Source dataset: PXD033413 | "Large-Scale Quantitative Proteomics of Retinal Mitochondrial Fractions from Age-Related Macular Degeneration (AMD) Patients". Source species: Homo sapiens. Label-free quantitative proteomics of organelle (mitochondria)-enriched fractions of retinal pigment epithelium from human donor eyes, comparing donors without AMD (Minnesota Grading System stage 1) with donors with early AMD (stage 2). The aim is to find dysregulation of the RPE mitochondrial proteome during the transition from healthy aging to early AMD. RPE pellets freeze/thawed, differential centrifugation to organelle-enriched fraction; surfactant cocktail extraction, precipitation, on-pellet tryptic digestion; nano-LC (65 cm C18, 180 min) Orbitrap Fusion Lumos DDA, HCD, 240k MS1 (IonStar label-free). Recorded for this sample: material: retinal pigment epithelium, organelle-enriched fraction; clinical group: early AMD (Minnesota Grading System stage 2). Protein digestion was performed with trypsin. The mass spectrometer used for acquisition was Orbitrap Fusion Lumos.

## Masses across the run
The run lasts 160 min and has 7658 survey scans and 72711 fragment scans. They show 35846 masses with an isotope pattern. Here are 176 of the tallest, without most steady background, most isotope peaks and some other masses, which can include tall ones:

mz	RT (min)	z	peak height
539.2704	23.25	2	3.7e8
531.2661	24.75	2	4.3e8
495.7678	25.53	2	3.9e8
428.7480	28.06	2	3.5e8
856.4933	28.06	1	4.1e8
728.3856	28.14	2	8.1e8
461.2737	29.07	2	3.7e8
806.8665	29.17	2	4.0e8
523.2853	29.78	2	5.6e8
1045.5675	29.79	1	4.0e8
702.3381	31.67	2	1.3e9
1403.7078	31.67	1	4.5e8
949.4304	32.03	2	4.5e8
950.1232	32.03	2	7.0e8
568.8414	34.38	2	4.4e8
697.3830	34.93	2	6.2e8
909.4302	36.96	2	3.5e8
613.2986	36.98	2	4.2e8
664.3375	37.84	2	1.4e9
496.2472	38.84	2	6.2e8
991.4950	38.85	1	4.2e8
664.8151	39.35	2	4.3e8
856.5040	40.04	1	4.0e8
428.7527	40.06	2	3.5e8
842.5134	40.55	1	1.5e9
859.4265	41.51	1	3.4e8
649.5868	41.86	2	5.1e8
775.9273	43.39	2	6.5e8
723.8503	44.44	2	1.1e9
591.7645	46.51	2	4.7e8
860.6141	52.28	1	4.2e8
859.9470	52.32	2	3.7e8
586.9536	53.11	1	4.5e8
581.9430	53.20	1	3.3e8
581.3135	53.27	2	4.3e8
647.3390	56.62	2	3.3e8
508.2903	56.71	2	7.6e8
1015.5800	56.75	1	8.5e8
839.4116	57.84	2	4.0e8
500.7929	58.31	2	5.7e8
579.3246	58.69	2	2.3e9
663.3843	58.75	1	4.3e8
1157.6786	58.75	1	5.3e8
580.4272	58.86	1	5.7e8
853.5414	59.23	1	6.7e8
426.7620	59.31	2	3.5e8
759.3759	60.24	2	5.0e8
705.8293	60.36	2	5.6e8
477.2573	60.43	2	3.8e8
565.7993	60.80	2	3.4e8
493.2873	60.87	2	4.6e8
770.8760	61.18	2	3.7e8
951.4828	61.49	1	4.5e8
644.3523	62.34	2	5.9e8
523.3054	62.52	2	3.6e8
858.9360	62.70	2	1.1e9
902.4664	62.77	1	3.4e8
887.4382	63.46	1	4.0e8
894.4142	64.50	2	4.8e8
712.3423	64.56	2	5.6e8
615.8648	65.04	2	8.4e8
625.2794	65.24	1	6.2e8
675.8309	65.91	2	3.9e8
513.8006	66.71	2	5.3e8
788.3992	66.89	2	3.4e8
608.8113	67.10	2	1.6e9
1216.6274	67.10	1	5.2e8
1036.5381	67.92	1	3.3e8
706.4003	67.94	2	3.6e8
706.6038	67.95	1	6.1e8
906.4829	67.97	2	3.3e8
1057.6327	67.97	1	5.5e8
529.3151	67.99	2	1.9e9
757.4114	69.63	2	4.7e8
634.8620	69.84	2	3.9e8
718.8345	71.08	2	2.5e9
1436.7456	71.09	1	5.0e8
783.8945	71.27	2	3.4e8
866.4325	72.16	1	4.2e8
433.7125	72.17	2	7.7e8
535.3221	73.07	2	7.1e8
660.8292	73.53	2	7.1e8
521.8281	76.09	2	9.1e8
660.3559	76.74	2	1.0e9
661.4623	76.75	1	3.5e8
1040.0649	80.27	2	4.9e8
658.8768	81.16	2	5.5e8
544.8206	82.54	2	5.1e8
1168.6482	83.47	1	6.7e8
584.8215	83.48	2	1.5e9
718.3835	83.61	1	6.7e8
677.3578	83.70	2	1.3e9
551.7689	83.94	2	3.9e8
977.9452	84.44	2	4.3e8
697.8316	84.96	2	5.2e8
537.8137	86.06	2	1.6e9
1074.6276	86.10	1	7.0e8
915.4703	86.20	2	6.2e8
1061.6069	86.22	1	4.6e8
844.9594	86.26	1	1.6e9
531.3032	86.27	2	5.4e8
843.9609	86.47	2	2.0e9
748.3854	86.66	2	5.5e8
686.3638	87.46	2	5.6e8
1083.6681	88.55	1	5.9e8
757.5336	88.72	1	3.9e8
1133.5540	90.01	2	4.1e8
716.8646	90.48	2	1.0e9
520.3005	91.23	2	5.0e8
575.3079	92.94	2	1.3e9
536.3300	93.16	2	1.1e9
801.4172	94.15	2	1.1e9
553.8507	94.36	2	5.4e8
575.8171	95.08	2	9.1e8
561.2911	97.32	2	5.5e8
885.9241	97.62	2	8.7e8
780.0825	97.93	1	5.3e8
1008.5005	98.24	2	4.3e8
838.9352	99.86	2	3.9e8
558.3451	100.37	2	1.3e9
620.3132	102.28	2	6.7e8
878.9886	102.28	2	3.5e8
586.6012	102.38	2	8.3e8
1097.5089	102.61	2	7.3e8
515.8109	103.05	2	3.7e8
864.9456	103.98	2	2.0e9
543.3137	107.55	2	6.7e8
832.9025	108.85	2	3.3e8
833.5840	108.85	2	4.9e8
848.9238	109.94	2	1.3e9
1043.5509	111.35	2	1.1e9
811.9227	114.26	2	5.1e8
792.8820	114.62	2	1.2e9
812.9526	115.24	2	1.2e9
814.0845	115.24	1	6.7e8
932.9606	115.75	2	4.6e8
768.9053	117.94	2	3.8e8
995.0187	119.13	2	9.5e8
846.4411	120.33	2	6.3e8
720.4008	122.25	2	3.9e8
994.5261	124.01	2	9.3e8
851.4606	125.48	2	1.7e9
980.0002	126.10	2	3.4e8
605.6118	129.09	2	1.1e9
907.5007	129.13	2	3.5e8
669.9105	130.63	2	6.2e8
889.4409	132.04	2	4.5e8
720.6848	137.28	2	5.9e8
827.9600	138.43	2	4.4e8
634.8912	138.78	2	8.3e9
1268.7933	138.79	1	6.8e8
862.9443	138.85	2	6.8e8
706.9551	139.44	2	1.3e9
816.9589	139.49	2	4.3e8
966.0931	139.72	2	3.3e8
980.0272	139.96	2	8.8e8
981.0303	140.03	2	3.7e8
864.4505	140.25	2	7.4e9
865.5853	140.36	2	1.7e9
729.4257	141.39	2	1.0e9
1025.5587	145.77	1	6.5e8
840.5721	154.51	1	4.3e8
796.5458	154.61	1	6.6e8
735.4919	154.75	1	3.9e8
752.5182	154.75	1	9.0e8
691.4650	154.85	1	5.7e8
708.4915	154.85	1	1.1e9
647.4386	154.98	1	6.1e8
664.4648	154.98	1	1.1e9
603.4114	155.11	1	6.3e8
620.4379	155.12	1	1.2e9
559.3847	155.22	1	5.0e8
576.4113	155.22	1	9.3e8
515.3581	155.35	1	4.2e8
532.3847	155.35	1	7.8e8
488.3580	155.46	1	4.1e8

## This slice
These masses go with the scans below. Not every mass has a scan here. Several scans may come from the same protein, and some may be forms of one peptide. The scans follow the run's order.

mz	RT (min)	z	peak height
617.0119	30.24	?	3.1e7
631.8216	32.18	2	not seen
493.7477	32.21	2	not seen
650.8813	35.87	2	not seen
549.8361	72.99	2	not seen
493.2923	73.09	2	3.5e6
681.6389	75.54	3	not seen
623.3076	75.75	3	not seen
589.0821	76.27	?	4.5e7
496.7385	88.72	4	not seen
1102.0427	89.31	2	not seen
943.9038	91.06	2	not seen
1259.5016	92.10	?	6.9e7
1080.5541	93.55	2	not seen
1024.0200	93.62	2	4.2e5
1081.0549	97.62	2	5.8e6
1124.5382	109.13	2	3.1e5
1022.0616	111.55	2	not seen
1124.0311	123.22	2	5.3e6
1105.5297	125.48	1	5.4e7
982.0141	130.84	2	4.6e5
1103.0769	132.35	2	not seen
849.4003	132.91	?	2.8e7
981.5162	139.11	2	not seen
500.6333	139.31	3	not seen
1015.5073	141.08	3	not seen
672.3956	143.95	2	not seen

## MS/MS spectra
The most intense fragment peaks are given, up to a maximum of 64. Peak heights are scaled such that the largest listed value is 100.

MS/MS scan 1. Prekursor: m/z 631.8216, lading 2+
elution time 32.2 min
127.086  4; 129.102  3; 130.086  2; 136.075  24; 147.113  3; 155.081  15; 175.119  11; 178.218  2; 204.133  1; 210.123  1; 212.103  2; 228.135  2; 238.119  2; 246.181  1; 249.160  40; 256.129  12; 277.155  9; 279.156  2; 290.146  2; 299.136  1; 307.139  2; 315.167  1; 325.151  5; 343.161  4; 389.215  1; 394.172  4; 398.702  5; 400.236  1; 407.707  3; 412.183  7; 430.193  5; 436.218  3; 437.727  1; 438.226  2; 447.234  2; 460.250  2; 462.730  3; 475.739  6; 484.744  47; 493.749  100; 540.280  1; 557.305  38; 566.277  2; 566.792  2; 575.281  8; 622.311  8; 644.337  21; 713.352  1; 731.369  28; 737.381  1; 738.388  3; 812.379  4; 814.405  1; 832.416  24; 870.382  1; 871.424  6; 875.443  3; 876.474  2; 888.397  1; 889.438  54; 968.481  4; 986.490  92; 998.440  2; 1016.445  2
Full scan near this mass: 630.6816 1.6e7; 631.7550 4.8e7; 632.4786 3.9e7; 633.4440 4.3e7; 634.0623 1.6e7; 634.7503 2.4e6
Explained peaks:
| m/z | ion |
|---|---|
| 127.086 | internal PG-CO |
| 136.075 | immonium Y |
| 155.081 | internal PG |
| 175.119 | y1 |
| 238.119 | internal PGT-H2O |
| 249.160 | a2 |
| 256.129 | internal PGT |
| 277.155 | b2 |
| 290.146 | y2 |
| 343.161 | internal PGTS |
| 389.215 | y3 |
| 407.707 | y8-H2O++ |
| 430.193 | internal PGTSS |
| 436.218 | y9-H2O++ |
| 460.250 | y4 |
| 484.744 | y10-H2O++ |
| 493.749 | y10++ |
| 540.280 | y5-NH3 |
| 557.305 | y5 |
| 566.277 | y11-H2O++ |
| 575.281 | y11++ |
| 644.337 | y6 |
| 713.352 | y7-H2O |
| 731.369 | y7 |
| 814.405 | y8-H2O |
| 832.416 | y8 |
| 871.424 | y9-H2O |
| 889.438 | y9 |
| 968.481 | y10-H2O |
| 986.490 | y10 |
Candidates, best first:
1) IYPGTSSPAVDR (99%)
From: Retinal-specific phospholipid-transporting ATPase ABCA4 (ABCA4, P78363)

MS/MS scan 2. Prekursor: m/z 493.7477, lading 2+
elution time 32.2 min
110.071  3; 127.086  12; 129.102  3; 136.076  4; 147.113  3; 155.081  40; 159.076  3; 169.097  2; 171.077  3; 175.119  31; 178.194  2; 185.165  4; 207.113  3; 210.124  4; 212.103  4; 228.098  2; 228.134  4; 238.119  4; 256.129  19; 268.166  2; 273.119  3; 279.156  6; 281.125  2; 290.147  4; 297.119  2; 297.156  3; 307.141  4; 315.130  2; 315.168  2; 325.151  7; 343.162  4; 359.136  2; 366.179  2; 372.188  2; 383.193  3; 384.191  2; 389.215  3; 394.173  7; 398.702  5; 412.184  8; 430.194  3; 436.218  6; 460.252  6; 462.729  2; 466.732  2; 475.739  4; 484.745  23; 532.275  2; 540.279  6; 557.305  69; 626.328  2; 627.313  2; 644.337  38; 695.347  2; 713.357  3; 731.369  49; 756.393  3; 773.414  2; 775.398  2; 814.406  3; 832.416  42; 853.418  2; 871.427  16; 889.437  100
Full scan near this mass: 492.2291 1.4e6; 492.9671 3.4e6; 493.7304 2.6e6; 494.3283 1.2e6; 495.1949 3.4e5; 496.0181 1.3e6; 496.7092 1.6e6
Compared with scan 1, the neutral mass is about 276.15 Da lighter. The peaks in common include scan 1's y2, y3, y4, y5, y6, y7, y8 and y9.
Explained peaks:
| m/z | ion |
|---|---|
| 127.086 | a2 |
| 155.081 | b2 |
| 159.076 | internal GT |
| 169.097 | internal PA |
| 175.119 | y1 |
| 228.134 | a3 |
| 238.119 | b3-H2O |
| 256.129 | b3 |
| 268.166 | internal PAV |
| 273.119 | y2-NH3 |
| 279.156 | y5++ |
| 290.147 | y2 |
| 315.168 | a4 |
| 325.151 | b4-H2O |
| 343.162 | b4 |
| 372.188 | y3-NH3 |
| 383.193 | internal PAVD |
| 389.215 | y3 |
| 412.184 | b5-H2O |
| 430.194 | b5 |
| 436.218 | y9-H2O++ |
| 460.252 | y4 |
| 484.745 | precursor-H2O++ |
| 540.279 | y5-NH3 |
| 557.305 | y5 |
| 626.328 | y6-H2O |
| 627.313 | y6-NH3 |
| 644.337 | y6 |
| 713.357 | y7-H2O |
| 731.369 | y7 |
| 814.406 | y8-H2O |
| 832.416 | y8 |
| 871.427 | y9-H2O |
| 889.437 | y9 |
Candidates, best first:
1) PGTSSPAVDR (99%)
From: Retinal-specific phospholipid-transporting ATPase ABCA4 (ABCA4, P78363)

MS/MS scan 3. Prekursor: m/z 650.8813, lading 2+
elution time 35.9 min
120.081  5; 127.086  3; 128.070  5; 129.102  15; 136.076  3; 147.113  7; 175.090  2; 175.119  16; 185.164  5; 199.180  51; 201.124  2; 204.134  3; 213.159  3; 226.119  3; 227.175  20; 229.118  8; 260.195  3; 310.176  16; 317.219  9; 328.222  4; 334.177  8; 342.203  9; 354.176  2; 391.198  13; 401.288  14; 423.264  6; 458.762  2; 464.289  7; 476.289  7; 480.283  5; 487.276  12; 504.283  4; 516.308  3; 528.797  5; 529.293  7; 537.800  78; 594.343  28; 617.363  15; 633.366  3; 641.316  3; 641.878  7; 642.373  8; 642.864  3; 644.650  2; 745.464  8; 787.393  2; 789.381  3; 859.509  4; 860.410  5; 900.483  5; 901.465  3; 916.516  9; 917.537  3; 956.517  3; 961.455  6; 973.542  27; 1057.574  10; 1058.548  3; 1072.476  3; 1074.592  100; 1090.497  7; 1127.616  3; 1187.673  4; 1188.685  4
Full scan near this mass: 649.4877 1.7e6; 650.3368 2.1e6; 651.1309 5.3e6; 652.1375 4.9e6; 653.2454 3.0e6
Explained peaks:
| m/z | ion |
|---|---|
| 175.119 | y1 |
| 199.180 | a2 |
| 201.124 | internal DI-CO |
| 227.175 | b2 |
| 229.118 | internal DI |
| 328.222 | b3 |
| 342.203 | internal DIL |
| 401.288 | y3 |
| 458.762 | y8++ |
| 487.276 | y9++ |
| 516.308 | y4 |
| 528.797 | y10-H2O++ |
| 529.293 | y10-NH3++ |
| 537.800 | y10++ |
| 594.343 | y11++ |
| 617.363 | y5 |
| 641.878 | precursor-H2O++ |
| 642.373 | precursor-NH3++ |
| 745.464 | y6 |
| 859.509 | y7 |
| 900.483 | b9 |
| 916.516 | y8 |
| 956.517 | y9-NH3 |
| 973.542 | y9 |
| 1057.574 | y10-NH3 |
| 1074.592 | y10 |
| 1187.673 | y11 |
| 1188.685 | y11 M+1 |
Candidates, best first:
1) IITGGNKTDILR (99%)
From: Retinal-specific phospholipid-transporting ATPase ABCA4 (ABCA4, P78363)

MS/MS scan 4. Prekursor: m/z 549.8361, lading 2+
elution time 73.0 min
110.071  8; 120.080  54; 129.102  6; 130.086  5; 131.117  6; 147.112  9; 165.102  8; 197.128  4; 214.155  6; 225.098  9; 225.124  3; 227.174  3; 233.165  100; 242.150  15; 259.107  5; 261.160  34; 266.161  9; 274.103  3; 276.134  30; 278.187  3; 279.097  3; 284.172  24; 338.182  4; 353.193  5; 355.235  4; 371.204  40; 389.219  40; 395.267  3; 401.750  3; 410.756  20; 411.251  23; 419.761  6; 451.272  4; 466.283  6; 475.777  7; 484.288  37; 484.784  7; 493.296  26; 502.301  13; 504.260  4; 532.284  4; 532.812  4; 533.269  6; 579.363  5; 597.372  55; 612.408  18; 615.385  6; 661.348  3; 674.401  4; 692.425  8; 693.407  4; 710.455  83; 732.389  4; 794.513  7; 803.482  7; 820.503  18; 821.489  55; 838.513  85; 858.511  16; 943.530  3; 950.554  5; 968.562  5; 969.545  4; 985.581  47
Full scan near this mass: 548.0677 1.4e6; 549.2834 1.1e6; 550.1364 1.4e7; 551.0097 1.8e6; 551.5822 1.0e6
Explained peaks:
| m/z | ion |
|---|---|
| 110.071 | immonium H |
| 120.080 | immonium F |
| 129.102 | y1-H2O |
| 130.086 | y1-NH3 |
| 147.112 | y1 |
| 214.155 | internal QL-CO |
| 225.098 | internal SH |
| 227.174 | internal LL |
| 233.165 | a2 |
| 242.150 | internal QL |
| 261.160 | b2 |
| 266.161 | y2-H2O |
| 276.134 | internal FQ |
| 284.172 | y2 |
| 338.182 | internal LSH |
| 353.193 | y3-H2O |
| 355.235 | internal QLL |
| 371.204 | y3 |
| 389.219 | b3 |
| 410.756 | y7-H2O++ |
| 411.251 | y7-NH3++ |
| 419.761 | y7++ |
| 484.288 | y4 |
| 484.784 | y8-NH3++ |
| 493.296 | y8++ |
| 502.301 | b4 |
| 579.363 | y5-H2O |
| 597.372 | y5 |
| 615.385 | b5 |
| 710.455 | y6 |
| 820.503 | y7-H2O |
| 821.489 | y7-NH3 |
| 838.513 | y7 |
| 968.562 | y8-NH3 |
| 985.581 | y8 |
Candidates, best first:
1) IFQLLLSHK (99%)
From: Retinal-specific phospholipid-transporting ATPase ABCA4 (ABCA4, P78363)

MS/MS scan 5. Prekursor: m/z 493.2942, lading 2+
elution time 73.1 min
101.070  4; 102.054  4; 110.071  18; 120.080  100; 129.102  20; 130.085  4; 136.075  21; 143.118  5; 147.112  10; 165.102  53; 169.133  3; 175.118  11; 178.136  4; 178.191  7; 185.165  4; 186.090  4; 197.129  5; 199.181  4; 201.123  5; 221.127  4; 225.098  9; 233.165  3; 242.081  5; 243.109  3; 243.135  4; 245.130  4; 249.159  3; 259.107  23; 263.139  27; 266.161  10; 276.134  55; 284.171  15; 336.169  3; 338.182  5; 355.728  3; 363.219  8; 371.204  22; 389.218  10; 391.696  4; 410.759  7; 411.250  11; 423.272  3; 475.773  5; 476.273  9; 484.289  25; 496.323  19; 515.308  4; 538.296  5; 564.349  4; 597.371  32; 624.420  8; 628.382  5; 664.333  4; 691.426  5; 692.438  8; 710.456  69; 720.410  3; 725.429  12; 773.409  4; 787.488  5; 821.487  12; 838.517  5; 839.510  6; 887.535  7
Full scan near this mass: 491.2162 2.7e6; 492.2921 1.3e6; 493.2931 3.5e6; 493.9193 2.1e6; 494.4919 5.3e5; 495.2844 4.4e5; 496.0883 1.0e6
Relative to scan 4, this peptide measures about 113.08 Da lighter. Recurring here: that scan's y1, y2, y3, y4, y5, y6 and y7. Shifted by that mass: that scan's b3 to 276.134 (b2 here), b4 to 389.218 (b3 here).
Explained peaks:
| m/z | ion |
|---|---|
| 101.070 | immonium Q |
| 110.071 | immonium H |
| 120.080 | immonium F |
| 129.102 | y1-H2O |
| 130.085 | y1-NH3 |
| 147.112 | y1 |
| 201.123 | internal LS |
| 225.098 | internal SH |
| 259.107 | b2-NH3 |
| 266.161 | y2-H2O |
| 276.134 | b2 |
| 284.171 | y2 |
| 338.182 | internal LSH |
| 355.728 | y6++ |
| 371.204 | y3 |
| 389.218 | b3 |
| 410.759 | y7-H2O++ |
| 411.250 | y7-NH3++ |
| 484.289 | y4 |
| 597.371 | y5 |
| 692.438 | y6-H2O |
| 710.456 | y6 |
| 821.487 | y7-NH3 |
| 838.517 | y7 |
Candidates, best first:
1) FQLLLSHK (99%)
From: Retinal-specific phospholipid-transporting ATPase ABCA4 (ABCA4, P78363)

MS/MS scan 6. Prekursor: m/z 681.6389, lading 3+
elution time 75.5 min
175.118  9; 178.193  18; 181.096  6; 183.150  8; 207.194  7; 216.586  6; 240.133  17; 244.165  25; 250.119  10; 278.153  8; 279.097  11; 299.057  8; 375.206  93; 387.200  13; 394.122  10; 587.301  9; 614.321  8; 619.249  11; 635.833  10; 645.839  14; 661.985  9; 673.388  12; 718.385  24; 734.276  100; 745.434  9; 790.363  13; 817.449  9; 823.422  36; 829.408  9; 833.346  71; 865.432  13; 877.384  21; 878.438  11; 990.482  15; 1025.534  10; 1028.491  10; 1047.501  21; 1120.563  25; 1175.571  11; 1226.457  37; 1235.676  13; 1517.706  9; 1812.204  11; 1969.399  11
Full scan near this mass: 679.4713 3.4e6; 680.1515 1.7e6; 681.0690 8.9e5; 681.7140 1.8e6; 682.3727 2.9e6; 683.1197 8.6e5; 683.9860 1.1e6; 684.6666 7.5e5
Explained peaks:
| m/z | ion |
|---|---|
| 278.153 | y2 |
| 279.097 | internal YD |
| 375.206 | y3 |
| 394.122 | internal YDD |
| 619.249 | b5 |
| 718.385 | y6 |
| 734.276 | b6 |
| 817.449 | y7 |
| 833.346 | b7 |
| 1047.501 | y9 |
| 1226.457 | b10 |
Candidates, best first:
1) RMDSEDVYDDVETIPMK (99%)
From: Prominin-1 (PROM1, O43490)

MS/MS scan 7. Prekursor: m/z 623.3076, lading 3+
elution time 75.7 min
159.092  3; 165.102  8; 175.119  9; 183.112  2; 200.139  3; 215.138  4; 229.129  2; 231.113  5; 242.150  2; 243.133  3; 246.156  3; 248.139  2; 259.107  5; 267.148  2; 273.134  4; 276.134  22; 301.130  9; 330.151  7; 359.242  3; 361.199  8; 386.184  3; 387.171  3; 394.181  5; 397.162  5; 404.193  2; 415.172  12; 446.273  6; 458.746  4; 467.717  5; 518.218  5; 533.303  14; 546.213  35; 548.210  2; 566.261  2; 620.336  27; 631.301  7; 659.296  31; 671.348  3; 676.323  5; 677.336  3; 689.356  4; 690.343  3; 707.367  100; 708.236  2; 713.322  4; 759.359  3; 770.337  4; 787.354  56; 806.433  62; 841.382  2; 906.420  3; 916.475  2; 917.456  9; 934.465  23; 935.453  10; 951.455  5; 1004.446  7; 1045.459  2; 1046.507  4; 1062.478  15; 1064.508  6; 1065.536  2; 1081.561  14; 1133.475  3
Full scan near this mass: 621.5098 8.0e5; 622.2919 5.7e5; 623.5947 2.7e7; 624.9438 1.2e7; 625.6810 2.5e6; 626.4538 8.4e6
Explained peaks:
| m/z | ion |
|---|---|
| 175.119 | y1 |
| 229.129 | y2-NH3 |
| 242.150 | internal LQ |
| 246.156 | y2 |
| 248.139 | internal QF-CO |
| 273.134 | a2 |
| 276.134 | internal QF |
| 301.130 | b2 |
| 330.151 | b5++ |
| 359.242 | y3 |
| 394.181 | b6++ |
| 397.162 | b3-H2O |
| 404.193 | internal QFQ |
| 415.172 | b3 |
| 446.273 | y4 |
| 458.746 | y9-H2O++ |
| 467.717 | b7++ |
| 518.218 | a4 |
| 533.303 | y5 |
| 546.213 | b4 |
| 620.336 | y6 |
| 631.301 | a5 |
| 659.296 | b5 |
| 689.356 | y7-H2O |
| 690.343 | y7-NH3 |
| 707.367 | y7 |
| 759.359 | a6 |
| 787.354 | b6 |
| 806.433 | y8 |
| 916.475 | y9-H2O |
| 1045.459 | b8-NH3 |
| 1062.478 | b8 |
| 1081.561 | y10 |
Candidates, best first:
1) HYNMLQFQVSSSSLAR (99%)
From: Retinal-specific phospholipid-transporting ATPase ABCA4 (ABCA4, P78363)

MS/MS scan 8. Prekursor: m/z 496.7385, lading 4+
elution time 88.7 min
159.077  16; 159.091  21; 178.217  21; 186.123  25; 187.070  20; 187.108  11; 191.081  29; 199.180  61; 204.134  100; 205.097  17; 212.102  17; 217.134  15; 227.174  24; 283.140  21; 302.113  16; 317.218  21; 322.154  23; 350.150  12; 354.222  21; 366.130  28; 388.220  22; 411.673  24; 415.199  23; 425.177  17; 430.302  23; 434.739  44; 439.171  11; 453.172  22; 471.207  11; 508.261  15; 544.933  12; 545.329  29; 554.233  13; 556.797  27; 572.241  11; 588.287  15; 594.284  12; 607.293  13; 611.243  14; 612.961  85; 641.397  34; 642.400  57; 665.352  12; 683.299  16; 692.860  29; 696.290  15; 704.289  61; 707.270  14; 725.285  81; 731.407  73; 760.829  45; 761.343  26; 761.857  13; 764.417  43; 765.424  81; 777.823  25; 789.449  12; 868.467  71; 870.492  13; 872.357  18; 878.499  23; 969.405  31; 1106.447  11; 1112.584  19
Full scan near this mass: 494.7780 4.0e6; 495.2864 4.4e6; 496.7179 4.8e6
Explained peaks:
| m/z | ion |
|---|---|
| 159.091 | immonium W |
| 186.123 | y2-H2O |
| 187.108 | y2-NH3 |
| 204.134 | y2 |
| 205.097 | b2 |
| 283.140 | internal ANP |
| 317.218 | y3 |
| 415.199 | internal WDL |
| 425.177 | internal EHSA |
| 430.302 | y4 |
| 434.739 | y7++ |
| 439.171 | internal HWD |
| 453.172 | internal GEEH |
| 545.329 | y5 |
| 556.797 | y9++ |
| 612.961 | y16+++ |
| 692.860 | y12++ |
| 731.407 | y6 |
| 777.823 | b13++ |
| 868.467 | y7 |
| 872.357 | b8 |
| 969.405 | b9 |
| 1112.584 | y9 |
Candidates, best first:
1) FGEEHSANPFHWDLIGK (99%)
From: Retinal-specific phospholipid-transporting ATPase ABCA4 (ABCA4, P78363)

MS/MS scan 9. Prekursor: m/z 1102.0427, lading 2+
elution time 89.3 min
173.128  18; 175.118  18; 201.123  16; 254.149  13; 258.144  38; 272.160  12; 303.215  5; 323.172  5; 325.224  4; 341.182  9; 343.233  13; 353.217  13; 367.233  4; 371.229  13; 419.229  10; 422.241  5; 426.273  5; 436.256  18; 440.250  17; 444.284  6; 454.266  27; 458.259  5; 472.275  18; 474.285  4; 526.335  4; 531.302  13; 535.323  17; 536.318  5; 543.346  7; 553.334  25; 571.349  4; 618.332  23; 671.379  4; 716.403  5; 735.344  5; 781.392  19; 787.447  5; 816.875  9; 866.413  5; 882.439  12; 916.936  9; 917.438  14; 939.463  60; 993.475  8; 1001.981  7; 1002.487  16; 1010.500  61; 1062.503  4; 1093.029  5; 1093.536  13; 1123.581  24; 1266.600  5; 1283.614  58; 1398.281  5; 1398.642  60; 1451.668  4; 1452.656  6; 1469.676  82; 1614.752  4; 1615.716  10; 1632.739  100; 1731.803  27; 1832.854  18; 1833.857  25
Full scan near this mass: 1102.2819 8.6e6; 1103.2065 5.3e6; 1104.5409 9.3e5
Explained peaks:
| m/z | ion |
|---|---|
| 173.128 | a2 |
| 175.118 | y1 |
| 201.123 | b2 |
| 254.149 | internal GLT-H2O |
| 258.144 | b3 |
| 272.160 | internal GLT |
| 303.215 | y2 |
| 343.233 | a4 |
| 353.217 | b4-H2O |
| 371.229 | b4 |
| 444.284 | a5 |
| 454.266 | b5-H2O |
| 472.275 | b5 |
| 474.285 | y4 |
| 531.302 | y5 |
| 543.346 | a6 |
| 553.334 | b6-H2O |
| 571.349 | b6 |
| 618.332 | y6 |
| 716.403 | b7-H2O |
| 735.344 | y14++ |
| 781.392 | y7 |
| 816.875 | y15++ |
| 866.413 | y16++ |
| 882.439 | y8 |
| 916.936 | y17++ |
| 917.438 | y17++ M+1 |
| 939.463 | y9 |
| 993.475 | y10-NH3 |
| 1001.981 | y19++ |
| 1002.487 | y19++ M+1 |
| 1010.500 | y10 |
| 1062.503 | b10-H2O |
| 1093.029 | precursor-H2O++ |
| 1093.536 | precursor-NH3++ |
| 1123.581 | y11 |
| 1266.600 | y12-NH3 |
| 1283.614 | y12 |
| 1398.642 | y13 |
| 1451.668 | y14-H2O |
| 1452.656 | y14-NH3 |
| 1469.676 | y14 |
| 1615.716 | y15-NH3 |
| 1632.739 | y15 |
| 1731.803 | y16 |
| 1832.854 | y17 |
| 1833.857 | y17 M+1 |
Candidates, best first:
1) SLGLTVYADC(cam)LAGTYSGGNKR (99%)
From: Retinal-specific phospholipid-transporting ATPase ABCA4 (ABCA4, P78363)

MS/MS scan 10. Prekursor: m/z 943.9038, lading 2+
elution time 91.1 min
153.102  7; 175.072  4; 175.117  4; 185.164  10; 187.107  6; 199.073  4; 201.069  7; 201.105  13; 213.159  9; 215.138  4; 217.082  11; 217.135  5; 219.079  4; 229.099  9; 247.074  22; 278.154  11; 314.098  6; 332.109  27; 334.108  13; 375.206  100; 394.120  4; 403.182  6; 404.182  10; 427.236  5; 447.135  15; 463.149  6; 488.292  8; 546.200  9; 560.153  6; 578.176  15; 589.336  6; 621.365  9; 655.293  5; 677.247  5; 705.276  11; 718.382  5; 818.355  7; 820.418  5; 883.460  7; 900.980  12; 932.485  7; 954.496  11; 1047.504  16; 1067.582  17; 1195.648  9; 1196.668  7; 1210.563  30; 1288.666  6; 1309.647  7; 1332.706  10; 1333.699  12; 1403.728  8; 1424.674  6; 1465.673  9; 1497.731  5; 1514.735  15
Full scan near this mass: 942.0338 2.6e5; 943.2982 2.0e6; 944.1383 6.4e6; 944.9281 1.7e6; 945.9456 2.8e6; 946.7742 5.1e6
Relative to scan 6, this peptide measures about 156.10 Da lighter. Shared peaks include scan 6's y2, y3, y6 and y9. Moved by the same mass: scan 6's b5 to 463.149 (b4 here), b6 to 578.176 (b5 here), b7 to 677.247 (b6 here).
Explained peaks:
| m/z | ion |
|---|---|
| 199.073 | internal SE-H2O |
| 201.105 | internal PM-CO |
| 215.138 | internal TI |
| 217.082 | internal SE |
| 219.079 | a2 |
| 229.099 | internal PM |
| 247.074 | b2 |
| 278.154 | y2 |
| 314.098 | internal DSE-H2O |
| 332.109 | internal DSE |
| 334.108 | b3 |
| 375.206 | y3 |
| 447.135 | internal DSED |
| 463.149 | b4 |
| 488.292 | y4 |
| 578.176 | b5 |
| 589.336 | y5 |
| 677.247 | b6 |
| 718.382 | y6 |
| 932.485 | y8 |
| 1047.504 | y9 |
| 1210.563 | y10 |
| 1309.647 | y11 |
| 1424.674 | y12 |
Candidates, best first:
1) MDSEDVYDDVETIPMK (99%)
From: Prominin-1 (PROM1, O43490)

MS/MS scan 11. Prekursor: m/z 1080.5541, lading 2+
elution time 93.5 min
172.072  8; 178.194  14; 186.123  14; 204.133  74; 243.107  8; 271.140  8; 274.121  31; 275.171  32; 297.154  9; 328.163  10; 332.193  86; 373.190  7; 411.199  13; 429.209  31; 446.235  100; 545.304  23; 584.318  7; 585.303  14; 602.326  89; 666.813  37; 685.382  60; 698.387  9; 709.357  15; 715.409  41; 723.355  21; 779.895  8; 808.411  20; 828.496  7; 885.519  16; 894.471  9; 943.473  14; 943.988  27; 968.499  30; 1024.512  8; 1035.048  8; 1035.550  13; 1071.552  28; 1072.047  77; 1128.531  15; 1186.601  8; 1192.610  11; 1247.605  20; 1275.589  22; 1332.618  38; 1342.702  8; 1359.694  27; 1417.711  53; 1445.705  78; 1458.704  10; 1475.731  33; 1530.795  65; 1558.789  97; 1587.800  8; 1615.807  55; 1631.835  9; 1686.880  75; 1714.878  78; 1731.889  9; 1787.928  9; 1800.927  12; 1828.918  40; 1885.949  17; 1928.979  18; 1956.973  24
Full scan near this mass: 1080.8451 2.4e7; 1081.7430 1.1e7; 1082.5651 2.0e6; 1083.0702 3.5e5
Explained peaks:
| m/z | ion |
|---|---|
| 172.072 | internal NG |
| 186.123 | y2-H2O |
| 204.133 | y2 |
| 243.107 | internal NGA |
| 271.140 | internal GVN |
| 274.121 | b2 |
| 275.171 | y3 |
| 328.163 | internal GVNG |
| 332.193 | y4 |
| 373.190 | b3 |
| 429.209 | y5-NH3 |
| 446.235 | y5 |
| 545.304 | y6 |
| 585.303 | y7-NH3 |
| 602.326 | y7 |
| 666.813 | b12++ |
| 685.382 | b6 |
| 698.387 | y8-NH3 |
| 715.409 | y8 |
| 723.355 | b13++ |
| 779.895 | b14++ |
| 808.411 | b15++ |
| 828.496 | y9 |
| 885.519 | y10 |
| 894.471 | y18++ |
| 943.473 | b18++ |
| 943.988 | y19++ |
| 968.499 | b9 |
| 1071.552 | precursor-H2O++ |
| 1072.047 | precursor-NH3++ |
| 1128.531 | b10 |
| 1192.610 | y12 |
| 1247.605 | a11 |
| 1275.589 | b11 |
| 1332.618 | b12 |
| 1417.711 | a13 |
| 1445.705 | b13 |
| 1458.704 | y15-NH3 |
| 1475.731 | y15 |
| 1530.795 | a14 |
| 1558.789 | b14 |
| 1615.807 | b15 |
| 1631.835 | y16 |
| 1686.880 | a16 |
| 1714.878 | b16 |
| 1787.928 | y18 |
| 1800.927 | a17 |
| 1828.918 | b17 |
| 1885.949 | b18 |
| 1928.979 | a19 |
| 1956.973 | b19 |
Candidates, best first:
1) LC(cam)VGVRPGEC(cam)FGLLGVNGAGK (99%)
From: Retinal-specific phospholipid-transporting ATPase ABCA4 (ABCA4, P78363)

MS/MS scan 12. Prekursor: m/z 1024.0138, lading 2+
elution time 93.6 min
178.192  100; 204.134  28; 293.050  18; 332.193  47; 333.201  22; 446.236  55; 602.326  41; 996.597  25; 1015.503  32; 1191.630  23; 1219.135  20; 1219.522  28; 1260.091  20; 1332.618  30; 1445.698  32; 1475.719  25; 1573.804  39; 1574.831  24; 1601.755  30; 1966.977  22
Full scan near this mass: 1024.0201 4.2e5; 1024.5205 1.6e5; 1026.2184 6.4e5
Relative to scan 11, the neutral mass is about 113.08 Da lighter. The peaks in common include that scan's y2, y4, y5, y7 and y15. Moved by the same mass: that scan's b12 to 1219.522 (b11 here), b13 to 1332.618 (b12 here), b14 to 1445.698 (b13 here).
Explained peaks:
| m/z | ion |
|---|---|
| 204.134 | y2 |
| 332.193 | y4 |
| 446.236 | y5 |
| 602.326 | y7 |
| 1015.503 | precursor-NH3++ |
| 1219.522 | b11 |
| 1332.618 | b12 |
| 1445.698 | b13 |
| 1475.719 | y15 |
Candidates, best first:
1) C(cam)VGVRPGEC(cam)FGLLGVNGAGK (90%)
From: Retinal-specific phospholipid-transporting ATPase ABCA4 (ABCA4, P78363)

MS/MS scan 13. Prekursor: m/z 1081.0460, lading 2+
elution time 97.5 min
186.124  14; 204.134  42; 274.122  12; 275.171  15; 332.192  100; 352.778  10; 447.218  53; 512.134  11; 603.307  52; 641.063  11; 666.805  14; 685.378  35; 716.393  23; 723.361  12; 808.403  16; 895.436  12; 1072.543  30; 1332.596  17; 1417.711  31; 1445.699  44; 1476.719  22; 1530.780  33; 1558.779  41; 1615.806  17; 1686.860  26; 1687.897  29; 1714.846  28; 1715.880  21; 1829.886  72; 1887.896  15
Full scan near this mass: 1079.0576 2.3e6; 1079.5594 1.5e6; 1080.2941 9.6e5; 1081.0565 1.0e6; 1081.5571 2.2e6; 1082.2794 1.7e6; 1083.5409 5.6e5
Compared with scan 11, this peptide measures about 0.98 Da heavier. Recurring here: that scan's b13, b13++, b14, b15, b15++, y2, y3 and y4. Moved by the same mass: that scan's b17 to 1829.886, y5 to 447.218, y7 to 603.307, y8 to 716.393, y15 to 1476.719.
Explained peaks:
| m/z | ion |
|---|---|
| 186.124 | y2-H2O |
| 204.134 | y2 |
| 274.122 | b2 |
| 275.171 | y3 |
| 332.192 | y4 |
| 447.218 | y5 |
| 603.307 | y7 |
| 666.805 | b12++ |
| 685.378 | b6 |
| 716.393 | y8 |
| 723.361 | b13++ |
| 808.403 | b15++ |
| 1072.543 | precursor-NH3++ |
| 1332.596 | b12 |
| 1417.711 | a13 |
| 1445.699 | b13 |
| 1476.719 | y15 |
| 1530.780 | a14 |
| 1558.779 | b14 |
| 1615.806 | b15 |
| 1829.886 | b17 |
Candidates, best first:
1) LC(cam)VGVRPGEC(cam)FGLLGVN(deam)GAGK (99%)
From: Retinal-specific phospholipid-transporting ATPase ABCA4 (ABCA4, P78363)

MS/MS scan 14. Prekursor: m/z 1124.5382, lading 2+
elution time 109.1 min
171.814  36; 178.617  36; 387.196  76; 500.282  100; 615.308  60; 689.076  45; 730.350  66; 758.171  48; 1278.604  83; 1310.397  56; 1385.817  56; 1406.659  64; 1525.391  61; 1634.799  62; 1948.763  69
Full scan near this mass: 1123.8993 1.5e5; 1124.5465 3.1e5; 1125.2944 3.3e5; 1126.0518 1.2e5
Explained peaks:
| m/z | ion |
|---|---|
| 387.196 | y3 |
| 500.282 | y4 |
| 615.308 | b6 |
| 730.350 | y6 |
| 1278.604 | y11 |
| 1406.659 | y12 |
Candidates, best first:
1) TDLDGLVQQGYQSLN(deam)DIPDR (85%)
From: Prominin-1 (PROM1, O43490)

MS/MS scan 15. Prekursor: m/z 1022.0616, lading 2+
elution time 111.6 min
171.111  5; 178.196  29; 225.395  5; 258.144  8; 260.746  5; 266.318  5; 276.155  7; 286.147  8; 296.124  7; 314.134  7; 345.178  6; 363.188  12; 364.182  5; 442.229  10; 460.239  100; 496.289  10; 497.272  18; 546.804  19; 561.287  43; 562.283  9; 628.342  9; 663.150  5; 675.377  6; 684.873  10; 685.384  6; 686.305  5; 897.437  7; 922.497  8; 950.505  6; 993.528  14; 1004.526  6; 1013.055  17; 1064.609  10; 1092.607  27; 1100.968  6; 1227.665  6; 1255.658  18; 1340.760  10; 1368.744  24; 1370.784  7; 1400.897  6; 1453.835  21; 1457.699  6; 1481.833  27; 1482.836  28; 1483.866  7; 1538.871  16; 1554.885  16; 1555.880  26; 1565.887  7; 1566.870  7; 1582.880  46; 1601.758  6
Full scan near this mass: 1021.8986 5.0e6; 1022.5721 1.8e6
Explained peaks:
| m/z | ion |
|---|---|
| 171.111 | internal AV |
| 258.144 | y2-H2O |
| 276.155 | y2 |
| 286.147 | b2 |
| 296.124 | internal PSE-H2O |
| 314.134 | internal PSE |
| 345.178 | y3-H2O |
| 363.188 | y3 |
| 442.229 | y4-H2O |
| 460.239 | y4 |
| 496.289 | b4 |
| 497.272 | b9++ |
| 546.804 | b10++ |
| 561.287 | y5 |
| 628.342 | b11++ |
| 684.873 | b12++ |
| 922.497 | b8 |
| 950.505 | y8 |
| 993.528 | b9 |
| 1013.055 | precursor-NH3++ |
| 1064.609 | a10 |
| 1092.607 | b10 |
| 1227.665 | a11 |
| 1255.658 | b11 |
| 1340.760 | a12 |
| 1368.744 | b12 |
| 1453.835 | a13 |
| 1481.833 | b13 |
| 1482.836 | b13 M+1 |
| 1554.885 | a14 |
| 1555.880 | a14 M+1 |
| 1565.887 | b14-NH3 |
| 1582.880 | b14 |
Candidates, best first:
1) REPLPSLEAVYLITPSEK with an M+1 precursor (90%)
From: Syntaxin-binding protein 1 (STXBP1, P61764)

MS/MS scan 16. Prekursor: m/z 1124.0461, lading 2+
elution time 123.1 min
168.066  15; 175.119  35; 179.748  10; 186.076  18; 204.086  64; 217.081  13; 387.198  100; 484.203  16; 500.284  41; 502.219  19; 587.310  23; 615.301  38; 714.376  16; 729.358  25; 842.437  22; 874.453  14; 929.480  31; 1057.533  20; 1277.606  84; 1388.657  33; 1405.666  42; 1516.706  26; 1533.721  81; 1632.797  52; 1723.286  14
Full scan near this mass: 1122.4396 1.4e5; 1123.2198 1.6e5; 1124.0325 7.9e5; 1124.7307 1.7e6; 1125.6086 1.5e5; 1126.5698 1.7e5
Relative to scan 14, the neutral mass is about 0.98 Da lighter. Shared peaks include scan 14's b6, y3 and y4. Shifted by that mass: scan 14's y6 to 729.358, y11 to 1277.606.
Explained peaks:
| m/z | ion |
|---|---|
| 175.119 | y1 |
| 217.081 | b2 |
| 387.198 | y3 |
| 484.203 | b5-H2O |
| 500.284 | y4 |
| 502.219 | b5 |
| 587.310 | a6 |
| 615.301 | b6 |
| 714.376 | b7 |
| 729.358 | y6 |
| 842.437 | b8 |
| 929.480 | y8 |
| 1057.533 | y9 |
| 1277.606 | y11 |
| 1388.657 | b13-NH3 |
| 1405.666 | b13 |
| 1516.706 | y13-NH3 |
| 1533.721 | y13 |
| 1632.797 | b15 |
Candidates, best first:
1) TDLDGLVQQGYQSLNDIPDR (99%)
From: Prominin-1 (PROM1, O43490)

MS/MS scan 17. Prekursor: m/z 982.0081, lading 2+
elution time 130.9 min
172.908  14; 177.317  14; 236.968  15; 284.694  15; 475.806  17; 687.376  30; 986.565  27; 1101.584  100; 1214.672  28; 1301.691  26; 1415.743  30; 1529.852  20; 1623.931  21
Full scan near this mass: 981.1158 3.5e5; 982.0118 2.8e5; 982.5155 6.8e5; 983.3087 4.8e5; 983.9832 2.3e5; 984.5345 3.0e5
Explained peaks:
| m/z | ion |
|---|---|
| 687.376 | y7 |
| 986.565 | y10 |
| 1101.584 | y11 |
| 1214.672 | y12 |
| 1301.691 | y13 |
| 1415.743 | y14 |
Candidates, best first:
1) AFTDLNSIN(deam)SVLGGGILDR (90%)
From: Prominin-1 (PROM1, O43490)

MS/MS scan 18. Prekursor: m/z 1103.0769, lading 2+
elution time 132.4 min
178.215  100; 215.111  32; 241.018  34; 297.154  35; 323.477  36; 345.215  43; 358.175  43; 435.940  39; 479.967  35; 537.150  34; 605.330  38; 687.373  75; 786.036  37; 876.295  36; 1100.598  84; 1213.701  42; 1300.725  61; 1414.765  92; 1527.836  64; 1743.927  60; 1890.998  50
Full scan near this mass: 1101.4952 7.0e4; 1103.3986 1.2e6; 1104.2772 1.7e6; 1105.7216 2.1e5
Explained peaks:
| m/z | ion |
|---|---|
| 297.154 | b3-H2O |
| 687.373 | y7 |
| 1100.598 | y11 |
| 1213.701 | y12 |
| 1300.725 | y13 |
| 1414.765 | y14 |
| 1527.836 | y15 |
| 1743.927 | y17 |
| 1890.998 | y18 |
Candidates, best first:
1) DKAFTDLNSINSVLGGGILDR (90%)
From: Prominin-1 (PROM1, O43490)

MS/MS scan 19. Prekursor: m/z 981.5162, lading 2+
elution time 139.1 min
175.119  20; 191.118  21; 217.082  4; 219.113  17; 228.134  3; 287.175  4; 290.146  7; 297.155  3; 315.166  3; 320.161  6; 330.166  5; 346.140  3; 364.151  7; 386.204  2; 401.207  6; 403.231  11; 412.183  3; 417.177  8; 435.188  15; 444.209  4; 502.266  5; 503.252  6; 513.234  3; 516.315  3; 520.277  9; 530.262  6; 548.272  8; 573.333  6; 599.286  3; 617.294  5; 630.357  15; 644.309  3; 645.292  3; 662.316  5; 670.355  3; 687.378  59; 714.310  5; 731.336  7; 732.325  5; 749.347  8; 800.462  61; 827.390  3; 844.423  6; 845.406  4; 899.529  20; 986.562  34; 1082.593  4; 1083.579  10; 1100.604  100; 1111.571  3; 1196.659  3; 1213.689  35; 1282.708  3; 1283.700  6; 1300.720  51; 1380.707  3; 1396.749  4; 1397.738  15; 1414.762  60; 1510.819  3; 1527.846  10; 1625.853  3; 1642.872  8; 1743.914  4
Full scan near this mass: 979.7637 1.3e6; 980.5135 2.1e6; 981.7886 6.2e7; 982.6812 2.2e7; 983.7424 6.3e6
Against scan 17, the neutral mass is about 0.98 Da lighter. The peaks in common include that scan's y7 and y10. Shifted by that mass: scan 17's y11 to 1100.604, y12 to 1213.689, y13 to 1300.720, y14 to 1414.762.
Explained peaks:
| m/z | ion |
|---|---|
| 175.119 | y1 |
| 191.118 | a2 |
| 217.082 | internal TD |
| 219.113 | b2 |
| 228.134 | internal LN |
| 290.146 | y2 |
| 297.155 | internal LNS-H2O |
| 315.166 | internal LNS |
| 320.161 | b3 |
| 330.166 | internal TDL |
| 346.140 | internal FTD-H2O |
| 364.151 | internal FTD |
| 386.204 | y3-NH3 |
| 403.231 | y3 |
| 417.177 | b4-H2O |
| 435.188 | b4 |
| 444.209 | internal TDLN |
| 516.315 | y4 |
| 520.277 | a5 |
| 530.262 | b5-H2O |
| 548.272 | b5 |
| 573.333 | y5 |
| 630.357 | y6 |
| 644.309 | b6-H2O |
| 645.292 | b6-NH3 |
| 662.316 | b6 |
| 670.355 | y7-NH3 |
| 687.378 | y7 |
| 731.336 | b7-H2O |
| 732.325 | b7-NH3 |
| 749.347 | b7 |
| 800.462 | y8 |
| 844.423 | b8-H2O |
| 845.406 | b8-NH3 |
| 899.529 | y9 |
| 986.562 | y10 |
| 1082.593 | y11-H2O |
| 1083.579 | y11-NH3 |
| 1100.604 | y11 |
| 1196.659 | y12-NH3 |
| 1213.689 | y12 |
| 1282.708 | y13-H2O |
| 1283.700 | y13-NH3 |
| 1300.720 | y13 |
| 1396.749 | y14-H2O |
| 1397.738 | y14-NH3 |
| 1414.762 | y14 |
| 1510.819 | y15-NH3 |
| 1527.846 | y15 |
| 1625.853 | y16-NH3 |
| 1642.872 | y16 |
| 1743.914 | y17 |
Candidates, best first:
1) AFTDLNSINSVLGGGILDR (99%)
From: Prominin-1 (PROM1, O43490)

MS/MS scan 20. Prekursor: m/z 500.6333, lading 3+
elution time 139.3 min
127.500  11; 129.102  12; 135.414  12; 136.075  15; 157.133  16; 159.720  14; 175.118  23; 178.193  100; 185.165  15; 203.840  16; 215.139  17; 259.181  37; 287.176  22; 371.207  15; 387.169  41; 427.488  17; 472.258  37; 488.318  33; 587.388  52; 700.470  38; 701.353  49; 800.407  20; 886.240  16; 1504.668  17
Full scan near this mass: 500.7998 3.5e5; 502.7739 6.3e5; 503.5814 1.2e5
Explained peaks:
| m/z | ion |
|---|---|
| 175.118 | y1 |
| 488.318 | y4 |
| 587.388 | y5 |
| 700.470 | y6 |
| 701.353 | b5 |
Candidates, best first:
1) RMLWNVIVSIIR (90%)
From: Retinal-specific phospholipid-transporting ATPase ABCA4 (ABCA4, P78363)

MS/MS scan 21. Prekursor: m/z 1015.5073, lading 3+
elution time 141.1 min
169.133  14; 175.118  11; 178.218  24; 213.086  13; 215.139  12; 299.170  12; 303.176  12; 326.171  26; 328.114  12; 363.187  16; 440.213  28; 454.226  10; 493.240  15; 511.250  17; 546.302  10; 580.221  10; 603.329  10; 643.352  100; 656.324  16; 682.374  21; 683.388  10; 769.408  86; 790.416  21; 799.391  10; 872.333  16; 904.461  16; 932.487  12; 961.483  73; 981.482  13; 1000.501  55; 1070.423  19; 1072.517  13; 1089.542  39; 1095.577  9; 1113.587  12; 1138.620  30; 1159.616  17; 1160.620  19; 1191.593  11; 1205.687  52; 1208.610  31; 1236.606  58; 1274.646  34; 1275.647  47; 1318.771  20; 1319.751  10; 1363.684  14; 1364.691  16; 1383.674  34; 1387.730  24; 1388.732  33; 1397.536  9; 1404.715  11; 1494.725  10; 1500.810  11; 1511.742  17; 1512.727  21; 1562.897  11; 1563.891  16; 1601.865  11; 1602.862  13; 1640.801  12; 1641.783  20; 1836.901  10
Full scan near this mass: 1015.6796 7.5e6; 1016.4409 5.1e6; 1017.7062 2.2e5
Explained peaks:
| m/z | ion |
|---|---|
| 175.118 | y1 |
| 213.086 | internal PD |
| 303.176 | y2 |
| 326.171 | internal LPD |
| 440.213 | internal PDLN |
| 454.226 | internal PVEQ |
| 546.302 | y5 |
| 643.352 | y6 |
| 656.324 | b6 |
| 682.374 | internal PKDDLL |
| 769.408 | b7 |
| 790.416 | y7 |
| 904.461 | y8 |
| 961.483 | y9 |
| 981.482 | b9 |
| 1072.517 | y10-NH3 |
| 1089.542 | y10 |
| 1191.593 | b11-NH3 |
| 1208.610 | b11 |
| 1236.606 | y11 |
| 1383.674 | y12 |
| 1404.715 | b13 |
| 1494.725 | y13-NH3 |
| 1511.742 | y13 |
| 1836.901 | y16 |
Candidates, best first:
1) SPKDDLLPDLNPVEQFFQGNFPGSVQR (99%)
From: Retinal-specific phospholipid-transporting ATPase ABCA4 (ABCA4, P78363)

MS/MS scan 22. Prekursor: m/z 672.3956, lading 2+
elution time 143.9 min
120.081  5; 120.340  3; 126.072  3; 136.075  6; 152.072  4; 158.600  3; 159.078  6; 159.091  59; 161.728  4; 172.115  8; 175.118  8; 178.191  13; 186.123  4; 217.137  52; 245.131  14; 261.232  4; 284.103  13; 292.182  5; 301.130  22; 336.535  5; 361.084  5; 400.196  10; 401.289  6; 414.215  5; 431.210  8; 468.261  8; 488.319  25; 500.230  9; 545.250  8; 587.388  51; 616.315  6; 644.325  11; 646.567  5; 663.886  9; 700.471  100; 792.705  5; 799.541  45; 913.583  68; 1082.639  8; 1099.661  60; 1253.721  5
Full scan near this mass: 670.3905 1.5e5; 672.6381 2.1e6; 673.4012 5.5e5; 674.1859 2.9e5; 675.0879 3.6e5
Against scan 20, this peptide measures about 156.10 Da lighter. Shared peaks include scan 20's y1, y4, y5 and y6. Moved by the same mass: scan 20's b5 to 545.250 (b4 here).
Explained peaks:
| m/z | ion |
|---|---|
| 159.091 | immonium W |
| 175.118 | y1 |
| 217.137 | a2 |
| 245.131 | b2 |
| 301.130 | internal WN |
| 400.196 | internal WNV |
| 401.289 | y3 |
| 414.215 | internal LWN |
| 431.210 | b3 |
| 488.319 | y4 |
| 545.250 | b4 |
| 587.388 | y5 |
| 644.325 | b5 |
| 663.886 | precursor-NH3++ |
| 700.471 | y6 |
| 799.541 | y7 |
| 913.583 | y8 |
| 1082.639 | y9-NH3 |
| 1099.661 | y9 |
Candidates, best first:
1) MLWNVIVSIIR (99%)
From: Retinal-specific phospholipid-transporting ATPase ABCA4 (ABCA4, P78363)

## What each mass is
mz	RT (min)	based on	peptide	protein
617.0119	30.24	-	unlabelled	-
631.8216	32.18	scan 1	IYPGTSSPAVDR	ABCA4
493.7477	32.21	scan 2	PGTSSPAVDR	ABCA4
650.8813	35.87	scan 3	IITGGNKTDILR	ABCA4
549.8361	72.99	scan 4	IFQLLLSHK	ABCA4
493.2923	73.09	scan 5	FQLLLSHK	ABCA4
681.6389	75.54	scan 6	RMDSEDVYDDVETIPMK	PROM1
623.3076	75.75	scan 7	HYNMLQFQVSSSSLAR	ABCA4
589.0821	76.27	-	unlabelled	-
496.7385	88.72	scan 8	FGEEHSANPFHWDLIGK	ABCA4
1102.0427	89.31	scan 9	SLGLTVYADC(cam)LAGTYSGGNKR	ABCA4
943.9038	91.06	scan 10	MDSEDVYDDVETIPMK	PROM1
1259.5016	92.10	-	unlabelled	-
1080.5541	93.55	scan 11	LC(cam)VGVRPGEC(cam)FGLLGVNGAGK	ABCA4
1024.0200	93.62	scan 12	C(cam)VGVRPGEC(cam)FGLLGVNGAGK	ABCA4
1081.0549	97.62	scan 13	LC(cam)VGVRPGEC(cam)FGLLGVN(deam)GAGK	ABCA4
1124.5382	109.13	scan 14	TDLDGLVQQGYQSLN(deam)DIPDR	PROM1
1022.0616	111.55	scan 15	REPLPSLEAVYLITPSEK with an M+1 precursor	STXBP1
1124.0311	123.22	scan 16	TDLDGLVQQGYQSLNDIPDR	PROM1
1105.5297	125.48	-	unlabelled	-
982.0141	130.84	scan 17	AFTDLNSIN(deam)SVLGGGILDR	PROM1
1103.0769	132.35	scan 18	DKAFTDLNSINSVLGGGILDR	PROM1
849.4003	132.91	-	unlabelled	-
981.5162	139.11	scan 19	AFTDLNSINSVLGGGILDR	PROM1
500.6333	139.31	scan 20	RMLWNVIVSIIR	ABCA4
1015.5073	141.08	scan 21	SPKDDLLPDLNPVEQFFQGNFPGSVQR	ABCA4
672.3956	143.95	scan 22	MLWNVIVSIIR	ABCA4

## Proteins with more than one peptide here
- Scans 1, 2, 3, 4, 5, 7, 8, 9, 11, 12, 13, 20, 21 and 22: 13 peptides of Retinal-specific phospholipid-transporting ATPase ABCA4 (ABCA4, P78363). These scans cover residues 1861-1877, 1928-1939, 1946-1978, 2057-2077, 2107-2118, 2173-2199 and 2202-2226 of its 2273 residues.
- Scans 6, 10, 14, 16, 17, 18 and 19: 5 peptides of Prominin-1 (PROM1, O43490). These scans cover residues 224-244, 351-370 and 821-837 of its 865 residues.